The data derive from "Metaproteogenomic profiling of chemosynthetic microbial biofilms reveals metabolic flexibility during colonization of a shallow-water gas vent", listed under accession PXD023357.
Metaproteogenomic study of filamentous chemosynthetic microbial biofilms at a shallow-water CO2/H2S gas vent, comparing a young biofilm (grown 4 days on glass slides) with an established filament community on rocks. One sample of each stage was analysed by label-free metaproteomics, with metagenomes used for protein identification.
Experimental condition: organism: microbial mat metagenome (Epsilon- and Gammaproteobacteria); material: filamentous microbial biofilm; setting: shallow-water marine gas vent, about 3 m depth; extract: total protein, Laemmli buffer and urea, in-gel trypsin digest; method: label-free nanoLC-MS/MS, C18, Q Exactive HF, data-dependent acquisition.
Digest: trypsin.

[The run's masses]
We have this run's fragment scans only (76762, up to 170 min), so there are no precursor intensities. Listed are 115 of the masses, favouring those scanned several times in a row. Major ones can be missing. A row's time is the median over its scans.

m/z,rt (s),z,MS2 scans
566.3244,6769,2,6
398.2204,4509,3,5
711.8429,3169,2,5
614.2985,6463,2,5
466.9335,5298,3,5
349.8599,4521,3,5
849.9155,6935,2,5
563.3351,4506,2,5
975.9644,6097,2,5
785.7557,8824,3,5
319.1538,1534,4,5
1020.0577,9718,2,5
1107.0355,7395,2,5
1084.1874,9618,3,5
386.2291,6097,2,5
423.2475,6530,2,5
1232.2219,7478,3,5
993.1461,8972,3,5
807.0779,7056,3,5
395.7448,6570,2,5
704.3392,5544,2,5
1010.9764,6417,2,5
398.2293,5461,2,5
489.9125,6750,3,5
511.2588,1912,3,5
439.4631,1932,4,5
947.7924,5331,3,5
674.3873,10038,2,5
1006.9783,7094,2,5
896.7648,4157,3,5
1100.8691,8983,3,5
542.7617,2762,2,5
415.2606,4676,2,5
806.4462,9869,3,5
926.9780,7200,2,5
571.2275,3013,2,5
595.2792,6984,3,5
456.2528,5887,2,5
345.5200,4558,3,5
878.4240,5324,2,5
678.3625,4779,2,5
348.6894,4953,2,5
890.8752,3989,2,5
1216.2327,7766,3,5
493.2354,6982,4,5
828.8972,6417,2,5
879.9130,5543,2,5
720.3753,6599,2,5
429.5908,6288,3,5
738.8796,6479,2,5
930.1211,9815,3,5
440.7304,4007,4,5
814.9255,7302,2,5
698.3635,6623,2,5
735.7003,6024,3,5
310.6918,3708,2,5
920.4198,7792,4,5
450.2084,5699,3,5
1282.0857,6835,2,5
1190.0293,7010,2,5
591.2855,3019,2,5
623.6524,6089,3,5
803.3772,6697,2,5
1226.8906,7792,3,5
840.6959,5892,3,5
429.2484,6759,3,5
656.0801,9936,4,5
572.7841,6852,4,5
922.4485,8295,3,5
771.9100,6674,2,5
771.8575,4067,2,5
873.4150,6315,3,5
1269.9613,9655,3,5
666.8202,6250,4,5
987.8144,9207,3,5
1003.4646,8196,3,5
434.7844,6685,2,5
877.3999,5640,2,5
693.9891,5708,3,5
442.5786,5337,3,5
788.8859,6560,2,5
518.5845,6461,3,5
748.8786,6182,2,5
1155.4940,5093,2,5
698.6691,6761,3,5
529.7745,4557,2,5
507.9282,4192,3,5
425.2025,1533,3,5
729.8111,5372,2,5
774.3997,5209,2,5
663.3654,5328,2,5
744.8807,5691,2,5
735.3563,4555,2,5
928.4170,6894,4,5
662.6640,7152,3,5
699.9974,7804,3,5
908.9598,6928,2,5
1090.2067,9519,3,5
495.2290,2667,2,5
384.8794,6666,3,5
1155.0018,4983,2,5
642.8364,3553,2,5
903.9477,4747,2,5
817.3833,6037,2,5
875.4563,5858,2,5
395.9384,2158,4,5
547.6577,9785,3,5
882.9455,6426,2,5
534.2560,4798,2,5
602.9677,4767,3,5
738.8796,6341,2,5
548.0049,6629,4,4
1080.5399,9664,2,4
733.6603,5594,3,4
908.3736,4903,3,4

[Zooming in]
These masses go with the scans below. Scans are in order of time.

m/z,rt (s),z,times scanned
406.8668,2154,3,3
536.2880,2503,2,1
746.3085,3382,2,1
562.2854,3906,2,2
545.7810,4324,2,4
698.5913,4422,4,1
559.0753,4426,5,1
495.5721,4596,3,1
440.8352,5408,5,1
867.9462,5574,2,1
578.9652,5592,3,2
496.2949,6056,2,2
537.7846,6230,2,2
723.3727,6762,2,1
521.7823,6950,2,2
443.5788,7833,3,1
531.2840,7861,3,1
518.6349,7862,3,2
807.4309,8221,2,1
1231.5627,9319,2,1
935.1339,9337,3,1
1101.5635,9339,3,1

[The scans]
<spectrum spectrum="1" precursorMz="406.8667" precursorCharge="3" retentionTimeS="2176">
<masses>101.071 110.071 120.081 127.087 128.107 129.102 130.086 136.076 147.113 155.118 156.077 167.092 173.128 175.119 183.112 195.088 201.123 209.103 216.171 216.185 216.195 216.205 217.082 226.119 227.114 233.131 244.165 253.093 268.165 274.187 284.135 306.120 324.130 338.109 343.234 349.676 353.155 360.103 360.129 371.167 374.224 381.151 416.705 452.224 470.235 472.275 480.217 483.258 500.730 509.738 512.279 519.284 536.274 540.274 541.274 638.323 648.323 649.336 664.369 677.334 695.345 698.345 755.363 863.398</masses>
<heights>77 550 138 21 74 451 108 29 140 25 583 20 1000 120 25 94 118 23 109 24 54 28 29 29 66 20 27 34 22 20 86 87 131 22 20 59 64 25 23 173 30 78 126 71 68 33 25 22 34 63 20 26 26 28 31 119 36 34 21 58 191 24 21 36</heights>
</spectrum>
Fragment ions:
* 156.08 = y1 +H
* 227.11 = y2 +A
* 284.14 = y3 +G
* 371.17 = y4 +S
* 470.24 = y5 +V
* 541.27 = y6 +A
* 638.32 = y7 +P
* 695.35 = y8 +G
* 416.71 = y9(2+) +H
* 509.74 = y11(2+) +AD
* 201.12 = b2 +TV
* 209.10 = y2-H2O
* 353.16 = y4-H2O
* 452.22 = y5-H2O
* 677.33 = y8-H2O
* 500.73 = y11-H2O(2+)
* 183.11 = b2-H2O
* 173.13 = a2
* 244.17 = a3
* 167.09 = HG-CO internal
* 195.09 = HG internal
* 226.12 = GPA internal
* 253.09 = DH internal
* 268.17 = PAV internal
* 324.13 = ADH internal
* 381.15 = ADHG internal
* 483.26 = PAVSGA internal
* 110.07 = Imm-H
Candidate: TVADHGPAVSGAH (0.99)

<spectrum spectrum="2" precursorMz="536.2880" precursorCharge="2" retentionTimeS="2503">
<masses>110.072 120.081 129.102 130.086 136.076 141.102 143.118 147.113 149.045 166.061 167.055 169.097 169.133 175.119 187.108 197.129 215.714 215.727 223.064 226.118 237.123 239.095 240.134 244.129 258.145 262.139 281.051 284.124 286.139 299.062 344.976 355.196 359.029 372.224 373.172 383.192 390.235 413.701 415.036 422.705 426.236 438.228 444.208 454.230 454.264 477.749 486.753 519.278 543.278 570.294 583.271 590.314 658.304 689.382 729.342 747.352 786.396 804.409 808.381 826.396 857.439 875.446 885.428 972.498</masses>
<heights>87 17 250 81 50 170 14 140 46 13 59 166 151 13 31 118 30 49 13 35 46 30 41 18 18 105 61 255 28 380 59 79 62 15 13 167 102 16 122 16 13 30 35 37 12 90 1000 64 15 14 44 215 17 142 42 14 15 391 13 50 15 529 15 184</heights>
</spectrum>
Fragment ions:
* 147.11 = y1 +K
* 262.14 = y2 +D
* 390.24 = y3 +K
* 519.28 = y4 +E
* 590.31 = y5 +A
* 689.38 = y6 +V
* 804.41 = y7 +D
* 875.45 = y8 +A
* 438.23 = y8(2+)
* 972.50 = y9 +P
* 486.75 = y9(2+)
* 197.13 = b2 +VP
* 383.19 = b4 +AD
* 129.10 = y1-H2O
* 130.09 = y1-NH3
* 244.13 = y2-H2O
* 372.22 = y3-H2O
* 786.40 = y7-H2O
* 857.44 = y8-H2O
* 477.75 = y9-H2O(2+)
* 454.23 = b9-H2O(2+)
* 169.13 = a2
* 355.20 = a4
* 141.10 = PA-CO internal
* 169.10 = PA internal
* 240.13 = EK-H2O internal
* 258.15 = EK internal
* 284.12 = PAD internal
* 286.14 = ADV internal
* 373.17 = EKD internal
* 444.21 = AEKD internal
* 583.27 = PADVAE internal
Candidate: VPADVAEKDK (0.99)

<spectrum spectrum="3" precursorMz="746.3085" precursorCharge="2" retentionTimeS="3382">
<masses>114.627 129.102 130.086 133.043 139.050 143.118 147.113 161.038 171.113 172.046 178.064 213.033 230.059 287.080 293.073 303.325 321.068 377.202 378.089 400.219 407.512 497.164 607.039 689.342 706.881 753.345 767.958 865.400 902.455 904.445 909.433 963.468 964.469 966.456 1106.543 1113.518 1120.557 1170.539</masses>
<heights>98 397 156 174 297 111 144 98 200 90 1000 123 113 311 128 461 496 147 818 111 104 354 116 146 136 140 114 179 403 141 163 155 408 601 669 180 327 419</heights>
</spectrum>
Fragment ions: none
Candidate: unidentified

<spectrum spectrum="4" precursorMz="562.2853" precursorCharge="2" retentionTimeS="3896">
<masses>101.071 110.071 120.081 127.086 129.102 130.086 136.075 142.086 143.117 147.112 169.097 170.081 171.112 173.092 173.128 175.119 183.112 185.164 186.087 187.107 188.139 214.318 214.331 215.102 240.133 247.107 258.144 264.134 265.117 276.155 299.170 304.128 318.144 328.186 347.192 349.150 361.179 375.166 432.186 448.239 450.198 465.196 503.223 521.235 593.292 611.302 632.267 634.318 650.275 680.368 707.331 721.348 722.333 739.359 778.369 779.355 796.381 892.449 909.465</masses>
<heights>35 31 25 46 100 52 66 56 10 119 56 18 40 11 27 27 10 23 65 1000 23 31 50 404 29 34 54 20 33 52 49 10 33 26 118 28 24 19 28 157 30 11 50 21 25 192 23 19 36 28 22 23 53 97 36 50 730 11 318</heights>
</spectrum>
Fragment ions:
* 147.11 = y1 +K
* 276.16 = y2 +E
* 347.19 = y3 +A
* 448.24 = y4 +T
* 611.30 = y5 +Y
* 739.36 = y6 +Q
* 796.38 = y7 +G
* 909.47 = y8 +I
* 215.10 = b2 +DV
* 328.19 = b3 +I
* 129.10 = y1-H2O
* 130.09 = y1-NH3
* 258.14 = y2-H2O
* 593.29 = y5-H2O
* 721.35 = y6-H2O
* 722.33 = y6-NH3
* 361.18 = y6-H2O(2+)
* 778.37 = y7-H2O
* 779.36 = y7-NH3
* 187.11 = a2
* 143.12 = IG-CO internal
* 171.11 = IG internal
* 173.09 = TA internal
* 186.09 = GQ internal
* 247.11 = YT-H2O internal
* 265.12 = YT internal
* 299.17 = IGQ internal
* 349.15 = GQY internal
* 450.20 = GQYT internal
* 465.20 = YTAE internal
* 101.07 = Imm-Q
* 136.08 = Imm-Y
Candidate: DVIGQYTAEK (0.99)

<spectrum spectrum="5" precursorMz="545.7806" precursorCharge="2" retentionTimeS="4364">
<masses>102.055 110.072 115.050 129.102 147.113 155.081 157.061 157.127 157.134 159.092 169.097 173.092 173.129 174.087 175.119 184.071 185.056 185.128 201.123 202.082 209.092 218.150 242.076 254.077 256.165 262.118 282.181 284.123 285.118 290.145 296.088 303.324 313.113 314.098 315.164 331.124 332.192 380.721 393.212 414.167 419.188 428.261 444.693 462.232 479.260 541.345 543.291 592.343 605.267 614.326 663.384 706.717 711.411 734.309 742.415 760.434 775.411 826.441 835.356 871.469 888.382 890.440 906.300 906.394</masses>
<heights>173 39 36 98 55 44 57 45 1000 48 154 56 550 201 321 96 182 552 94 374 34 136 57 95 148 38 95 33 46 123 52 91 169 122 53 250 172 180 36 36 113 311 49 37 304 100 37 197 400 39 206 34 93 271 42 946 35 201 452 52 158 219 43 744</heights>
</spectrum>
Fragment ions:
* 147.11 = y1 +K
* 218.15 = y2 +A
* 332.19 = y3 +N
* 479.26 = y4 +F
* 592.34 = y5 +I
* 663.38 = y6 +A
* 760.43 = y7 +P
* 380.72 = y7(2+)
* 202.08 = b2 +NS
* 331.12 = b3 +E
* 129.10 = y1-H2O
* 201.12 = y2-NH3
* 315.16 = y3-NH3
* 462.23 = y4-NH3
* 871.47 = y8-H2O
* 184.07 = b2-H2O
* 185.06 = b2-NH3
* 313.11 = b3-H2O
* 314.10 = b3-NH3
* 174.09 = a2
* 282.18 = PAI internal
* 543.29 = PAIFN internal
* 614.33 = PAIFNA internal
* 102.06 = Imm-E
Candidate: NSEPAIFNAK (0.99)

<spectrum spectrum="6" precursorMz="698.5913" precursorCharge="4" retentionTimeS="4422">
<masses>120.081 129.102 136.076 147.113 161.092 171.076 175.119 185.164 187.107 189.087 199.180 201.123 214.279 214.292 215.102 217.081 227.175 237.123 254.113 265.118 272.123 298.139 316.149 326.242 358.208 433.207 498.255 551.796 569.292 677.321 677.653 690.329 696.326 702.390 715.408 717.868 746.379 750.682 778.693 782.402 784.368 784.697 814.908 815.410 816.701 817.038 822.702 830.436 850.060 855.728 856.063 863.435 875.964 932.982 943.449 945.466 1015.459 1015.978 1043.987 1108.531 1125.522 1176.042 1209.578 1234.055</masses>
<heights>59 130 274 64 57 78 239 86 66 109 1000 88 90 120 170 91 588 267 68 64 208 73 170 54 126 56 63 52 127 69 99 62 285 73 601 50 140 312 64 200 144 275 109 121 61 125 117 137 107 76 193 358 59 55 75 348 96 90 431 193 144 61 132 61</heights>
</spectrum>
Fragment ions:
* 175.12 = y1 +R
* 715.41 = y6
* 358.21 = y6(2+)
* 830.44 = y7 +D
* 551.80 = y10(2+) +SGK
* 717.87 = y14(2+)
* 746.38 = y15(2+) +G
* 814.91 = y16(2+) +H
* 863.44 = y17(2+) +P
* 943.45 = y18(2+) +C[Carbamidomethyl]
* 677.32 = y20(3+) +GS
* 1043.99 = y21(2+) +G
* 696.33 = y21(3+)
* 1125.52 = y22(2+) +Y
* 750.68 = y22(3+)
* 1176.04 = y23(2+) +T
* 784.37 = y23(3+)
* 822.70 = y24(3+) +D
* 855.73 = y25(3+) +V
* 227.18 = b2 +II
* 326.24 = b3 +V
* 199.18 = a2
* 187.11 = VD-CO internal
* 189.09 = DT-CO internal
* 215.10 = VD internal
* 217.08 = DT internal
* 237.12 = TY-CO internal
* 265.12 = TY internal
* 298.14 = VDT-H2O internal
* 316.15 = VDT internal
* 120.08 = Imm-F
* 136.08 = Imm-Y
* 677.65 = y20(3+) iso1
* 784.70 = y23(3+) iso1
* 815.41 = y16(2+) iso1
* 856.06 = y25(3+) iso1
Candidate: IIVDTYGGSC[Carbamidomethyl]PHGGGAFSGKDPTKVDR (0.99)

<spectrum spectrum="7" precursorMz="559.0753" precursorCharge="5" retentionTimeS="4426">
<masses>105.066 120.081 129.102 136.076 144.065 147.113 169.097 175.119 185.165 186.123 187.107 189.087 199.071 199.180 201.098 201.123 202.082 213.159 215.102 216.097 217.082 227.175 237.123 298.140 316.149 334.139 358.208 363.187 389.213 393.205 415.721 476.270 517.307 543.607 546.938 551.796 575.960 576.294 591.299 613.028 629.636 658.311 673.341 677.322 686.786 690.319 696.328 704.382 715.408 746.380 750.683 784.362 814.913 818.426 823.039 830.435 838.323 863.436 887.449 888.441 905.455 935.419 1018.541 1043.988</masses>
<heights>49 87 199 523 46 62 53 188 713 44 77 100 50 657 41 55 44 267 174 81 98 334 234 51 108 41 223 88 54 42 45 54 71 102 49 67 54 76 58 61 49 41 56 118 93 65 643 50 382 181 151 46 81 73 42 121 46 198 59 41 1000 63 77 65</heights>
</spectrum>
Same neutral mass as scan 6, at another charge and at about the same time. The peaks in common include scan 6's y15(2+), y16(2+), y17(2+), y20(3+), y21(2+), y21(3+), y22(3+) and y23(3+).
Fragment ions:
* 175.12 = y1 +R
* 389.21 = y3 +VD
* 517.31 = y4 +K
* 715.41 = y6 +PT
* 358.21 = y6(2+)
* 830.44 = y7 +D
* 415.72 = y7(2+)
* 551.80 = y10(2+) +SGK
* 746.38 = y15(2+)
* 814.91 = y16(2+) +H
* 543.61 = y16(3+)
* 863.44 = y17(2+) +P
* 575.96 = y17(3+)
* 658.31 = y19(3+) +SC[Carbamidomethyl]
* 677.32 = y20(3+) +G
* 1043.99 = y21(2+) +G
* 696.33 = y21(3+)
* 750.68 = y22(3+) +Y
* 784.36 = y23(3+) +T
* 227.18 = b2 +II
* 888.44 = b9-H2O
* 199.18 = a2
* 185.17 = IV-CO internal
* 186.12 = GK internal
* 187.11 = VD-CO internal
* 189.09 = DT-CO internal
* 199.07 = DT-H2O internal
* 202.08 = GGS internal
* 213.16 = IV internal
* 215.10 = VD internal
* 217.08 = DT internal
* 298.14 = VDT-H2O internal
* 316.15 = VDT internal
* 120.08 = Imm-F
* 136.08 = Imm-Y
* 576.29 = y17(3+) iso1
Candidate: IIVDTYGGSC[Carbamidomethyl]PHGGGAFSGKDPTKVDR (0.99)

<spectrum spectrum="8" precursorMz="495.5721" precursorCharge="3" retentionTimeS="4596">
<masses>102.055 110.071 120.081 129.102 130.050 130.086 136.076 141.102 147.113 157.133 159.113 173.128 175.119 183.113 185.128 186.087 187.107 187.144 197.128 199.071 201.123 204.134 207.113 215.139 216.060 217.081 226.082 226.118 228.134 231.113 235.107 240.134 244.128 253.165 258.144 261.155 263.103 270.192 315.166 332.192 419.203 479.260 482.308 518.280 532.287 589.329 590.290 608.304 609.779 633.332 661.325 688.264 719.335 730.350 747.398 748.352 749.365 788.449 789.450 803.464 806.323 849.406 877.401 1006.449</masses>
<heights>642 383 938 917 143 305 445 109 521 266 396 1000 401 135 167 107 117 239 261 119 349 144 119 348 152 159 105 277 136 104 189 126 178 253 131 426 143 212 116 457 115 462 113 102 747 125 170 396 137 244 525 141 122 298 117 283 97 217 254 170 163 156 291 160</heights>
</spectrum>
Fragment ions: none
Candidate: none found

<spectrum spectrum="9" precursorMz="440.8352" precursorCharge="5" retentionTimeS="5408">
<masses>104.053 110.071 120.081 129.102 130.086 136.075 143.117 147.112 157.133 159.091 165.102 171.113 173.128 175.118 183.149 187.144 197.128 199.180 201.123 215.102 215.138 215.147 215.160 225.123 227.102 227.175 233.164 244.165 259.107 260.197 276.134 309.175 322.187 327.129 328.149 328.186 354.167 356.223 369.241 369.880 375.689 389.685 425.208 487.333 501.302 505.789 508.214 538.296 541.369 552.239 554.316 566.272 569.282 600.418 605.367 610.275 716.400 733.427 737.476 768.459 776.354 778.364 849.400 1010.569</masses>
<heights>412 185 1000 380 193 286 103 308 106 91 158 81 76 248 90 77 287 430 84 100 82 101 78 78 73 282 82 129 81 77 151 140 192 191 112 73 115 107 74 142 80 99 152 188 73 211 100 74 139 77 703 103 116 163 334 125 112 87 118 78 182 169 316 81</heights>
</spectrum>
Fragment ions:
* 175.12 = y1 +R
* 487.33 = y4 +ALK
* 600.42 = y5 +L
* 737.48 = y6 +H
* 369.24 = y6(2+)
* 1010.57 = y9 +GSE
* 505.79 = y9(2+)
* 554.32 = y10(2+) +P
* 369.88 = y10(3+)
* 171.11 = b2 +AV
* 610.28 = b6
* 354.17 = b7(2+) +P
* 778.36 = b8 +A
* 389.69 = b8(2+)
* 849.40 = b9 +A
* 425.21 = b9(2+)
* 143.12 = a2
* 322.19 = HLA internal
* 508.21 = PGSEH internal
* 104.05 = Imm-M
* 110.07 = Imm-H
Candidate: AVAHAC[Carbamidomethyl]PAALMPGSEHLALKR (0.99)

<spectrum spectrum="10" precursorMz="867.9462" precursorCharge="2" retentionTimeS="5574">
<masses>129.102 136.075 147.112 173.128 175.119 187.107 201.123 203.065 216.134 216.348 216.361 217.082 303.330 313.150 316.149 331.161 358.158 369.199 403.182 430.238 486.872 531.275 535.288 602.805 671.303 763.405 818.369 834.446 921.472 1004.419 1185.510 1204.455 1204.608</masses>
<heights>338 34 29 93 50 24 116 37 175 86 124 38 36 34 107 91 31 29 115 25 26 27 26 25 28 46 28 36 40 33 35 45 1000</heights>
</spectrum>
Fragment ions:
* 175.12 = y1 +R
* 430.24 = y4 +APS
* 763.41 = y7 +AYV
* 834.45 = y8 +A
* 921.47 = y9 +S
* 1204.61 = y11 +PW
* 602.81 = y11(2+)
* 201.12 = b2 +SL
* 316.15 = b3 +D
* 403.18 = b4 +S
* 531.28 = b5 +K
* 173.13 = a2
* 203.07 = DS internal
* 216.13 = SK internal
* 313.15 = DSK-H2O internal
* 331.16 = DSK internal
* 136.08 = Imm-Y
Candidate: SLDSKPWSAAYVAPSR (0.99)

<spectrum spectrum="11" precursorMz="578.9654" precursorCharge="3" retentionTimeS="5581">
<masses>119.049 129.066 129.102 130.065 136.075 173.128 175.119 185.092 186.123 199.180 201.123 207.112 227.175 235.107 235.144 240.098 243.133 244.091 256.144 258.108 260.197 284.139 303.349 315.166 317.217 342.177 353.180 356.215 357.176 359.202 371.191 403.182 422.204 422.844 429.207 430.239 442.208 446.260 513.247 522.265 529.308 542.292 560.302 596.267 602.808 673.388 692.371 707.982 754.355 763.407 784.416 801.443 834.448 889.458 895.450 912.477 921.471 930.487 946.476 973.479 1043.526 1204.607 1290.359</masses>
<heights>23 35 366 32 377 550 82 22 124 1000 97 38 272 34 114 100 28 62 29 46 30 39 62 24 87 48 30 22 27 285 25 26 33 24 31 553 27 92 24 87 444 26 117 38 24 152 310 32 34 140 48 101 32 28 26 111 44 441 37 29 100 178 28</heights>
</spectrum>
Same neutral mass as scan 10, in a different charge state and at about the same time. The peaks in common include that scan's b4, y1, y4, y7, y8, y9, y11 and y11(2+).
Fragment ions:
* 175.12 = y1 +R
* 359.20 = y3 +PS
* 430.24 = y4 +A
* 529.31 = y5 +V
* 692.37 = y6 +Y
* 763.41 = y7 +A
* 834.45 = y8 +A
* 921.47 = y9 +S
* 1204.61 = y11 +PW
* 602.81 = y11(2+)
* 201.12 = b2 +SL
* 403.18 = b4 +DS
* 522.27 = b10(2+)
* 342.18 = y3-NH3
* 207.11 = y4-NH3(2+)
* 173.13 = a2
* 185.09 = PS internal
* 235.11 = AY internal
* 256.14 = PW-CO internal
* 284.14 = PW internal
* 442.21 = PWSA internal
* 513.25 = PWSAA internal
* 136.08 = Imm-Y
Candidate: SLDSKPWSAAYVAPSR (0.99)

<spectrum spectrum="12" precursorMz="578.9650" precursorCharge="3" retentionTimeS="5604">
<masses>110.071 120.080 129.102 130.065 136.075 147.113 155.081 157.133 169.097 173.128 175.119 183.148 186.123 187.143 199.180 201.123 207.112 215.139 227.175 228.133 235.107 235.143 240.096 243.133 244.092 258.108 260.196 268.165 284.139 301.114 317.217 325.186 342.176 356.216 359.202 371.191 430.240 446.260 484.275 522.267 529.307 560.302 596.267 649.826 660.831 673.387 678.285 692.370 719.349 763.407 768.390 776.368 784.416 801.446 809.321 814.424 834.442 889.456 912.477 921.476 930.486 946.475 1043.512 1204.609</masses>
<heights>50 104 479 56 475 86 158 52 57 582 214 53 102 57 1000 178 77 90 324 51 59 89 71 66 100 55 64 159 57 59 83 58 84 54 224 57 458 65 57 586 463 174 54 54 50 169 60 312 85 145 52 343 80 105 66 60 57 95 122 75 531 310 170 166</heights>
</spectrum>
The same precursor as scan 11 and at about the same time. Shared peaks include that scan's y3, y4, y5, y6, y7, y8, y9 and y11.
Fragment ions:
* 175.12 = y1 +R
* 359.20 = y3 +PS
* 430.24 = y4 +A
* 529.31 = y5 +V
* 692.37 = y6 +Y
* 763.41 = y7 +A
* 834.44 = y8 +A
* 921.48 = y9 +S
* 1204.61 = y11 +PW
* 201.12 = b2 +SL
* 1043.51 = b10
* 342.18 = y3-NH3
* 207.11 = y4-NH3(2+)
* 173.13 = a2
* 169.10 = AP internal
* 235.11 = AY internal
* 268.17 = VAP internal
* 284.14 = PW internal
* 136.08 = Imm-Y
Candidate: SLDSKPWSAAYVAPSR (0.99)

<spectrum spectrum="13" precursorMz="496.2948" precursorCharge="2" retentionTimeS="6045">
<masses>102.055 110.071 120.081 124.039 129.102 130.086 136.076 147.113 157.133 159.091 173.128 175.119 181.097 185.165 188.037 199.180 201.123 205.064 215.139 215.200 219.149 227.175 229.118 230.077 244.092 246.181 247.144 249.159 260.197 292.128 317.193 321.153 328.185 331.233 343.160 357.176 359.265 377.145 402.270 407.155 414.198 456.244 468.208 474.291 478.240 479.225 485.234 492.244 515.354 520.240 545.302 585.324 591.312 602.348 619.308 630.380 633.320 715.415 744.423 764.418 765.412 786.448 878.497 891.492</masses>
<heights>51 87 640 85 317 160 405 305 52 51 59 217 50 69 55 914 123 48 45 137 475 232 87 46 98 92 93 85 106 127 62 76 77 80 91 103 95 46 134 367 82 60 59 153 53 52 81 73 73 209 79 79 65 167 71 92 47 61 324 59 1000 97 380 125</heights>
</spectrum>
Fragment ions:
* 147.11 = y1 +K
* 246.18 = y2 +V
* 359.27 = y3 +L
* 474.29 = y4 +D
* 602.35 = y5 +Q
* 765.41 = y6 +Y
* 878.50 = y7 +L
* 227.18 = b2 +IL
* 633.32 = b5 +YQD
* 129.10 = y1-H2O
* 130.09 = y1-NH3
* 585.32 = y5-NH3
* 199.18 = a2
* 201.12 = DL-CO internal
* 229.12 = DL internal
* 244.09 = QD internal
* 292.13 = YQ internal
* 328.19 = DLV internal
* 357.18 = QDL internal
* 407.16 = YQD internal
* 456.24 = QDLV internal
* 520.24 = LYQD internal
* 136.08 = Imm-Y
Candidate: ILYQDLVK (0.99)

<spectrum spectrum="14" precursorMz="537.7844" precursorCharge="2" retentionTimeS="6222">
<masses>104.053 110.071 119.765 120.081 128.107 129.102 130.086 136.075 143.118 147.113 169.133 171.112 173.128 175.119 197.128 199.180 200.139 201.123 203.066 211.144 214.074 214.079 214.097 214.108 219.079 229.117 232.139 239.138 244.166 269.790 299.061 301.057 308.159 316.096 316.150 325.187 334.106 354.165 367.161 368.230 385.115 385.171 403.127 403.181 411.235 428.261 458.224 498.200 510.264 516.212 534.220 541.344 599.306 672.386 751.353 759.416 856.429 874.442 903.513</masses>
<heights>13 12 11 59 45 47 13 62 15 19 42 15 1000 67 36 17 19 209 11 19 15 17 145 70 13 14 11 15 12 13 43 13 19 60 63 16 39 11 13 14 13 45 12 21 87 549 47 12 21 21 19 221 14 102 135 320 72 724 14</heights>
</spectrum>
Fragment ions:
* 175.12 = y1 +R
* 232.14 = y2 +G
* 428.26 = y4 +PV
* 541.34 = y5 +I
* 672.39 = y6 +M
* 759.42 = y7 +S
* 874.44 = y8 +D
* 201.12 = b2 +SI
* 316.15 = b3 +D
* 403.18 = b4 +S
* 534.22 = b5 +M
* 411.24 = y4-NH3
* 856.43 = y8-H2O
* 385.17 = b4-H2O
* 516.21 = b5-H2O
* 173.13 = a2
* 169.13 = PV-CO internal
* 197.13 = PV internal
* 203.07 = DS internal
* 211.14 = IP internal
* 219.08 = SM internal
* 229.12 = ID internal
* 316.10 = DSM-H2O internal
* 334.11 = DSM internal
* 104.05 = Imm-M
Candidate: SIDSMIPVGR (0.99)

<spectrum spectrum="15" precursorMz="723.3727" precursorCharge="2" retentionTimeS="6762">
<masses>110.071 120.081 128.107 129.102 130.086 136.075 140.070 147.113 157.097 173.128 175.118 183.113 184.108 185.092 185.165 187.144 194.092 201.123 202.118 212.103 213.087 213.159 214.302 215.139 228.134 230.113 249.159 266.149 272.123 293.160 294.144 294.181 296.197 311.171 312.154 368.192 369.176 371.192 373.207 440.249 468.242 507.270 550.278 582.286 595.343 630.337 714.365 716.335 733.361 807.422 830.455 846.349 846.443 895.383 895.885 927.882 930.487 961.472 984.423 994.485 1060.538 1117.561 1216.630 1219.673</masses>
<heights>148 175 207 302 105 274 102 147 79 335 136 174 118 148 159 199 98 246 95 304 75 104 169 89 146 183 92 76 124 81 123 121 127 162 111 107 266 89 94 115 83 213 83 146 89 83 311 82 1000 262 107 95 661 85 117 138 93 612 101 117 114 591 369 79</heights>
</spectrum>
Fragment ions:
* 175.12 = y1 +R
* 507.27 = y4 +GFQ
* 733.36 = y6 +PE
* 846.44 = y7 +L
* 961.47 = y8 +D
* 1060.54 = y9 +V
* 1117.56 = y10 +G
* 1216.63 = y11 +V
* 230.11 = b2 +QT
* 716.34 = y6-NH3
* 550.28 = y10-H2O(2+)
* 212.10 = b2-H2O
* 213.09 = b2-NH3
* 311.17 = b3-H2O
* 312.15 = b3-NH3
* 368.19 = b4-H2O
* 369.18 = b4-NH3
* 468.24 = b5-NH3
* 582.29 = b6-H2O
* 202.12 = a2
* 714.37 = prec-H2O(2+)
* 129.10 = VG-CO internal
* 157.10 = VG internal
* 173.13 = TV-CO internal
* 183.11 = TV-H2O internal
* 201.12 = TV internal
* 272.12 = GVD internal
* 371.19 = VGVD internal
* 120.08 = Imm-F
Candidate: QTVGVDLPEGFQR (0.99)

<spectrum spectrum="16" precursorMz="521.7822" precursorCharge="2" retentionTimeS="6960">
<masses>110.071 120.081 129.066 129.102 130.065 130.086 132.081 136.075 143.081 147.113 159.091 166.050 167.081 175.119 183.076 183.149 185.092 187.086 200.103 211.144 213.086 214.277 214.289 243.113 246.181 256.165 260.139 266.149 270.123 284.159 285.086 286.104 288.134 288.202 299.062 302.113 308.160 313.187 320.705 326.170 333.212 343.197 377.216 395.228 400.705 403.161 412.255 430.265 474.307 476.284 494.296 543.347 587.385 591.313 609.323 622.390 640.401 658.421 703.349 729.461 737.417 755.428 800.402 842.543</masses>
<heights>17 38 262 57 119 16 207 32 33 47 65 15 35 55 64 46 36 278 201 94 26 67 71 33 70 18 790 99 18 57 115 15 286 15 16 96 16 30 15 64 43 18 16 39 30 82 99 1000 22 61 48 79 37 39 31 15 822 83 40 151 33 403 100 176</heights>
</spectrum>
Fragment ions:
* 147.11 = y1 +K
* 246.18 = y2 +V
* 333.21 = y3 +S
* 430.27 = y4 +P
* 543.35 = y5 +L
* 640.40 = y6 +P
* 320.71 = y6(2+)
* 755.43 = y7 +D
* 288.13 = b2 +TW
* 403.16 = b3 +D
* 129.10 = y1-H2O
* 130.09 = y1-NH3
* 412.26 = y4-H2O
* 622.39 = y6-H2O
* 737.42 = y7-H2O
* 270.12 = b2-H2O
* 260.14 = a2
* 167.08 = PS-H2O internal
* 183.15 = PL-CO internal
* 185.09 = PS internal
* 211.14 = PL internal
* 213.09 = DP internal
* 266.15 = PSV-H2O internal
* 284.16 = PSV internal
* 302.11 = WD internal
* 326.17 = DPL internal
* 395.23 = PLPS internal
* 494.30 = PLPSV internal
* 159.09 = Imm-W
Candidate: TWDPLPSVK (0.99)

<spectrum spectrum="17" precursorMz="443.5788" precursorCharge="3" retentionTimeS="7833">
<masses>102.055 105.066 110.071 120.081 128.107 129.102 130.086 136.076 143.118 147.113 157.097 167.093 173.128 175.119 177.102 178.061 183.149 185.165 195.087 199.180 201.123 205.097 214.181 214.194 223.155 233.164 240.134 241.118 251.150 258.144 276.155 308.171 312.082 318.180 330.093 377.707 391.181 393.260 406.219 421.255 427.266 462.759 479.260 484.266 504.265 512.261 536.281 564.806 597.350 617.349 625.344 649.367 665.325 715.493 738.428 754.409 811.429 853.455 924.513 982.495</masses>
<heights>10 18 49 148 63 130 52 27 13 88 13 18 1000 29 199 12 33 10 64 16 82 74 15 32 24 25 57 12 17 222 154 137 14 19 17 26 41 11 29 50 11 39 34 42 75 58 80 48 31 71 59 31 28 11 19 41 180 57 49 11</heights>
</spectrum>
Fragment ions:
* 147.11 = y1 +K
* 276.16 = y2 +E
* 391.18 = y3 +D
* 504.27 = y4 +L
* 617.35 = y5 +I
* 754.41 = y6 +H
* 377.71 = y6(2+)
* 811.43 = y7 +G
* 406.22 = y7(2+)
* 924.51 = y8 +I
* 462.76 = y8(2+)
* 564.81 = y10(2+) +GF
* 201.12 = b2 +SI
* 258.14 = b3 +G
* 129.10 = y1-H2O
* 130.09 = y1-NH3
* 240.13 = b3-H2O
* 173.13 = a2
* 167.09 = GH-CO internal
* 177.10 = GF-CO internal
* 195.09 = GH internal
* 205.10 = GF internal
* 223.16 = HI-CO internal
* 251.15 = HI internal
* 308.17 = IGH internal
* 318.18 = IGF internal
* 421.26 = IGHI internal
* 479.26 = HILD internal
* 102.06 = Imm-E
* 110.07 = Imm-H
* 120.08 = Imm-F
Candidate: SIGFIGHILDEK (0.99)

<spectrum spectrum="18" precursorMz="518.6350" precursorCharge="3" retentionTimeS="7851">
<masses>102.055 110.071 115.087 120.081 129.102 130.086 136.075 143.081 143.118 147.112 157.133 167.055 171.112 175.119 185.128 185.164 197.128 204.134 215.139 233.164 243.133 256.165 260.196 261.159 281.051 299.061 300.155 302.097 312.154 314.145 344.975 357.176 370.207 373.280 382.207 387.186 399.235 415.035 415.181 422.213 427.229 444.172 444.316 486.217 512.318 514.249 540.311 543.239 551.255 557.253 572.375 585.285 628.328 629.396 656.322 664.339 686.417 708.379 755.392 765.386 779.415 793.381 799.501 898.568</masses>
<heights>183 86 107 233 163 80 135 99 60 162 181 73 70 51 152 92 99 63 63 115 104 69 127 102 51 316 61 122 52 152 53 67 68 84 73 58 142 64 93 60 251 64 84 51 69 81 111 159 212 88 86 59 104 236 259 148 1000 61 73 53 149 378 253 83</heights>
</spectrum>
Fragment ions:
* 147.11 = y1 +K
* 260.20 = y2 +I
* 373.28 = y3 +L
* 444.32 = y4 +A
* 572.38 = y6 +GA
* 629.40 = y7 +G
* 686.42 = y8 +G
* 799.50 = y9 +I
* 898.57 = y10 +V
* 143.08 = b2 +AA
* 357.18 = b4 +VD
* 486.22 = b5 +E
* 543.24 = b6 +G
* 656.32 = b7 +I
* 755.39 = b8 +V
* 129.10 = y1-H2O
* 130.09 = y1-NH3
* 115.09 = a2
* 628.33 = a7
* 256.17 = AAL internal
* 300.16 = EGI internal
* 302.10 = DEG internal
* 415.18 = AVDE internal
* 102.06 = Imm-E
Candidate: AAVDEGIVIGGGAALIK (0.99)

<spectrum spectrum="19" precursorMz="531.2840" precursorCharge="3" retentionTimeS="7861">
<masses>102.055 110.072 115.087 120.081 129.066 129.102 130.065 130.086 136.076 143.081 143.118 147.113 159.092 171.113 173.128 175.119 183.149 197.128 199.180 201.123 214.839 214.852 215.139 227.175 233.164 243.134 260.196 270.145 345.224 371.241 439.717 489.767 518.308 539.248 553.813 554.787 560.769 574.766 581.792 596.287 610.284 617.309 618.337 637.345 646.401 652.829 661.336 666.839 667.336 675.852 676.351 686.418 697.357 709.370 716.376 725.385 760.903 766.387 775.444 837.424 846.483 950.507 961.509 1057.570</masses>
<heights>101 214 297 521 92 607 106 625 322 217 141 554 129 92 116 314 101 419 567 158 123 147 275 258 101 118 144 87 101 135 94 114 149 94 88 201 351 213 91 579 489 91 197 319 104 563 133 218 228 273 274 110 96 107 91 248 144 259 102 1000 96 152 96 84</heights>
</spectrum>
Fragment ions:
* 147.11 = y1 +K
* 260.20 = y2 +I
* 686.42 = y8
* 618.34 = y13(2+)
* 675.85 = y14(2+) +D
* 725.39 = y15(2+) +V
* 760.90 = y16(2+) +A
* 143.08 = b2 +AA
* 129.10 = y1-H2O
* 130.09 = y1-NH3
* 666.84 = y14-H2O(2+)
* 667.34 = y14-NH3(2+)
* 716.38 = y15-H2O(2+)
* 115.09 = a2
* 676.35 = y14(2+) iso1
Candidate: AAVDEGIVIGGGAALIK and a calcium ion in place of two protons (+37.947 Da), position not fixed by the fragments (0.40)

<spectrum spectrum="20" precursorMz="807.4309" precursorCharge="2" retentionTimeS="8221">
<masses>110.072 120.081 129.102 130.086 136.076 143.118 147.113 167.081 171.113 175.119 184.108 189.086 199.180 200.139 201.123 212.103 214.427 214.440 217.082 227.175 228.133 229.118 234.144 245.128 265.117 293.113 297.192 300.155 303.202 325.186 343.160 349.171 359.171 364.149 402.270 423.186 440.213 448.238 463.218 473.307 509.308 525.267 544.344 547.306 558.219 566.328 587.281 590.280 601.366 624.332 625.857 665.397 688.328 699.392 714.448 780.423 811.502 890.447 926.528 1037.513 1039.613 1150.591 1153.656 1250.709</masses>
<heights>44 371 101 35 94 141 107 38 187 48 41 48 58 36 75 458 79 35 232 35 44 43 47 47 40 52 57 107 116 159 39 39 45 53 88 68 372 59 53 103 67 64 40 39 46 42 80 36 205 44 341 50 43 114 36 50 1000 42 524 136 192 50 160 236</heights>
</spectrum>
Fragment ions:
* 147.11 = y1 +K
* 303.20 = y3 +GV
* 402.27 = y4 +V
* 473.31 = y5 +A
* 544.34 = y6 +A
* 601.37 = y7 +G
* 714.45 = y8 +I
* 811.50 = y9 +P
* 926.53 = y10 +D
* 1039.61 = y11 +I
* 1153.66 = y12 +N
* 1250.71 = y13 +P
* 625.86 = y13(2+)
* 699.39 = y14(2+) +F
* 217.08 = b2 +TD
* 364.15 = b3 +F
* 688.33 = b6 +PNI
* 129.10 = y1-H2O
* 130.09 = y1-NH3
* 558.22 = b5-NH3
* 189.09 = a2
* 143.12 = IG-CO internal
* 171.11 = IG internal
* 184.11 = PN-CO internal
* 200.14 = NI-CO internal
* 201.12 = ID-CO internal
* 212.10 = PN internal
* 228.13 = NI internal
* 229.12 = ID internal
* 245.13 = FP internal
* 325.19 = PNI internal
* 343.16 = NID internal
* 359.17 = FPN internal
* 440.21 = PNID internal
* 509.31 = PIGAAV internal
* 120.08 = Imm-F
Candidate: TDFPNIDPIGAAVGVK (0.99)

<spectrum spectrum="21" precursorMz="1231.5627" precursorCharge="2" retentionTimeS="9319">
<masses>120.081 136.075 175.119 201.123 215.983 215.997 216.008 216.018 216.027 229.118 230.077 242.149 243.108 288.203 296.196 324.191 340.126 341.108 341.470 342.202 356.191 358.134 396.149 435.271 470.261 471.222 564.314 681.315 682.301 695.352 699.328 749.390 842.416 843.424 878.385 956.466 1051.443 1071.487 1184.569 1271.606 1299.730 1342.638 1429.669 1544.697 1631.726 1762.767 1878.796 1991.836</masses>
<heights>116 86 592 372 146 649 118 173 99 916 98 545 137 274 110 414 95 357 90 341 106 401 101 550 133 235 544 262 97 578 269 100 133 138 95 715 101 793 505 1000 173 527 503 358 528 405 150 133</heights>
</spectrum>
Fragment ions:
* 175.12 = y1 +R
* 288.20 = y2 +L
* 435.27 = y3 +F
* 564.31 = y4 +E
* 695.35 = y5 +M
* 842.42 = y6 +F
* 956.47 = y7 +N
* 1071.49 = y8 +D
* 1184.57 = y9 +L
* 1271.61 = y10 +S
* 1342.64 = y11 +A
* 1429.67 = y12 +S
* 1544.70 = y13 +D
* 1631.73 = y14 +S
* 201.12 = SL internal
* 229.12 = LD internal
* 230.08 = ND internal
* 242.15 = IQ internal
* 243.11 = QN internal
* 356.19 = IQN internal
* 358.13 = QND internal
* 120.08 = Imm-F
* 843.42 = y6 iso1
Candidate: NVIQNDM[Oxidation]SDSASLDNFMEFLR (0.90)

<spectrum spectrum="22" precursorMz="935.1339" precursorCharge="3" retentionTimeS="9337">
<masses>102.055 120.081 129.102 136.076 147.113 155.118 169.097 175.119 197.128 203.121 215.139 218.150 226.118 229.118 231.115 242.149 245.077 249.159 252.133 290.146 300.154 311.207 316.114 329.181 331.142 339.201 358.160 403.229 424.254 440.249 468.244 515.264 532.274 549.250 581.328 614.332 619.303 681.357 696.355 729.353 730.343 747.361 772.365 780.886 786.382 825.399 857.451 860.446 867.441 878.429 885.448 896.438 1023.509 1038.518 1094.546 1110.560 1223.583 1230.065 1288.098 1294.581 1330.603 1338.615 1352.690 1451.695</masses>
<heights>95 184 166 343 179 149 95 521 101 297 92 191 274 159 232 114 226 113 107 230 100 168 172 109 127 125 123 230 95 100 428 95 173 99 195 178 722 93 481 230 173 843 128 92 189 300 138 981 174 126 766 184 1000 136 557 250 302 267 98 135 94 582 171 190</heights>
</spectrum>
Fragment ions:
* 175.12 = y1 +R
* 290.15 = y2 +N[Deamidated]
* 403.23 = y3 +L
* 532.27 = y4 +E
* 619.30 = y5 +S
* 747.36 = y6 +Q
* 860.45 = y7 +I
* 242.15 = b3 +ALG
* 515.26 = b5 +C[Carbamidomethyl]I
* 614.33 = b6 +V
* 729.35 = b7 +D
* 786.38 = b8 +G
* 885.45 = b9 +V
* 1110.56 = b12 +PAG
* 867.44 = b9-H2O
* 857.45 = a9
* 226.12 = PAG internal
* 329.18 = IQS internal
* 331.14 = LGC[Carbamidomethyl] internal
* 339.20 = PAGL internal
* 358.16 = IDE internal
* 440.25 = PAGLT internal
* 102.06 = Imm-E
* 120.08 = Imm-F
Candidate: ALGC[Carbamidomethyl]IVDGVPAGLTIDEDFIQSELN[Deamidated]R (0.99)

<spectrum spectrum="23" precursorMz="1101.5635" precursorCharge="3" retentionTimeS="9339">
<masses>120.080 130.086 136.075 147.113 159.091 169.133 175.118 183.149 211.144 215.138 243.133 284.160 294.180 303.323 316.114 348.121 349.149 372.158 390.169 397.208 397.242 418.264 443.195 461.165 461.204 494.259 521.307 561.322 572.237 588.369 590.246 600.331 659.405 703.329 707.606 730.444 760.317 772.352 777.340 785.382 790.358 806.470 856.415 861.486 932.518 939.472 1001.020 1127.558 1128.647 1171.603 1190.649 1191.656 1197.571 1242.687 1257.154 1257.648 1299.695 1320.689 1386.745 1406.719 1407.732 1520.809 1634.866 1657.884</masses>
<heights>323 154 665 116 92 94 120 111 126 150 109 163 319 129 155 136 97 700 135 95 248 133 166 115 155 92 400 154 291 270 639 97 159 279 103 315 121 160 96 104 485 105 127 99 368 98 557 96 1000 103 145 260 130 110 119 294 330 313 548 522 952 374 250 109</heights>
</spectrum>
Fragment ions:
* 147.11 = y1 +K
* 418.26 = y4 +ASL
* 588.37 = y6 +GL
* 659.41 = y7 +A
* 730.44 = y8 +A
* 861.49 = y9 +M
* 932.52 = y10 +A
* 1128.65 = y12 +PV
* 1242.69 = y13 +N
* 1299.70 = y14 +G
* 1386.75 = y15 +S
* 1657.88 = y18 +GTL
* 1257.15 = y26(2+)
* 243.13 = b2 +EI
* 390.17 = b3 +M[Oxidation]
* 461.20 = b4 +A
* 590.25 = b5 +E
* 703.33 = b6 +L
* 790.36 = b7 +S
* 130.09 = y1-NH3
* 372.16 = b3-H2O
* 397.21 = b4-CH4SO
* 443.20 = b4-H2O
* 572.24 = b5-H2O
* 772.35 = b7-H2O
* 215.14 = a2
* 183.15 = PI-CO internal
* 211.14 = PI internal
* 348.12 = M[Oxidation]AE internal
* 494.26 = PEGPI internal
* 136.08 = Imm-Y
* 1257.65 = y26(2+) iso1
Candidate: EIM[Oxidation]AELSPEGPIYQAGTLSGNPVAMAAGLASLK (0.99)

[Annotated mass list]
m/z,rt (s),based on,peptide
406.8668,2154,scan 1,TVADHGPAVSGAH
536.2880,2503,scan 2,VPADVAEKDK
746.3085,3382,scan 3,no label
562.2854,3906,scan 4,DVIGQYTAEK
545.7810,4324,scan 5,NSEPAIFNAK
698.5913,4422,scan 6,IIVDTYGGSC[Carbamidomethyl]PHGGGAFSGKDPTKVDR
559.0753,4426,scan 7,IIVDTYGGSC[Carbamidomethyl]PHGGGAFSGKDPTKVDR
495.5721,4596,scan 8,no label
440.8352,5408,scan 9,AVAHAC[Carbamidomethyl]PAALMPGSEHLALKR
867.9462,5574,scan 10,SLDSKPWSAAYVAPSR
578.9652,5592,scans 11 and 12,SLDSKPWSAAYVAPSR
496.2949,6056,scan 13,ILYQDLVK
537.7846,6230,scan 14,SIDSMIPVGR
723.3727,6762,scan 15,QTVGVDLPEGFQR
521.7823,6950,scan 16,TWDPLPSVK
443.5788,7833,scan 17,SIGFIGHILDEK
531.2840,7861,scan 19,AAVDEGIVIGGGAALIK with a calcium ion in place of two protons (+37.947 Da); the site is not settled (only a guess)
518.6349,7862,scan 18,AAVDEGIVIGGGAALIK
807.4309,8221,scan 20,TDFPNIDPIGAAVGVK
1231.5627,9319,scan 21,NVIQNDM[Oxidation]SDSASLDNFMEFLR
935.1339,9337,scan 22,ALGC[Carbamidomethyl]IVDGVPAGLTIDEDFIQSELN[Deamidated]R
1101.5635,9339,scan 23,EIM[Oxidation]AELSPEGPIYQAGTLSGNPVAMAAGLASLK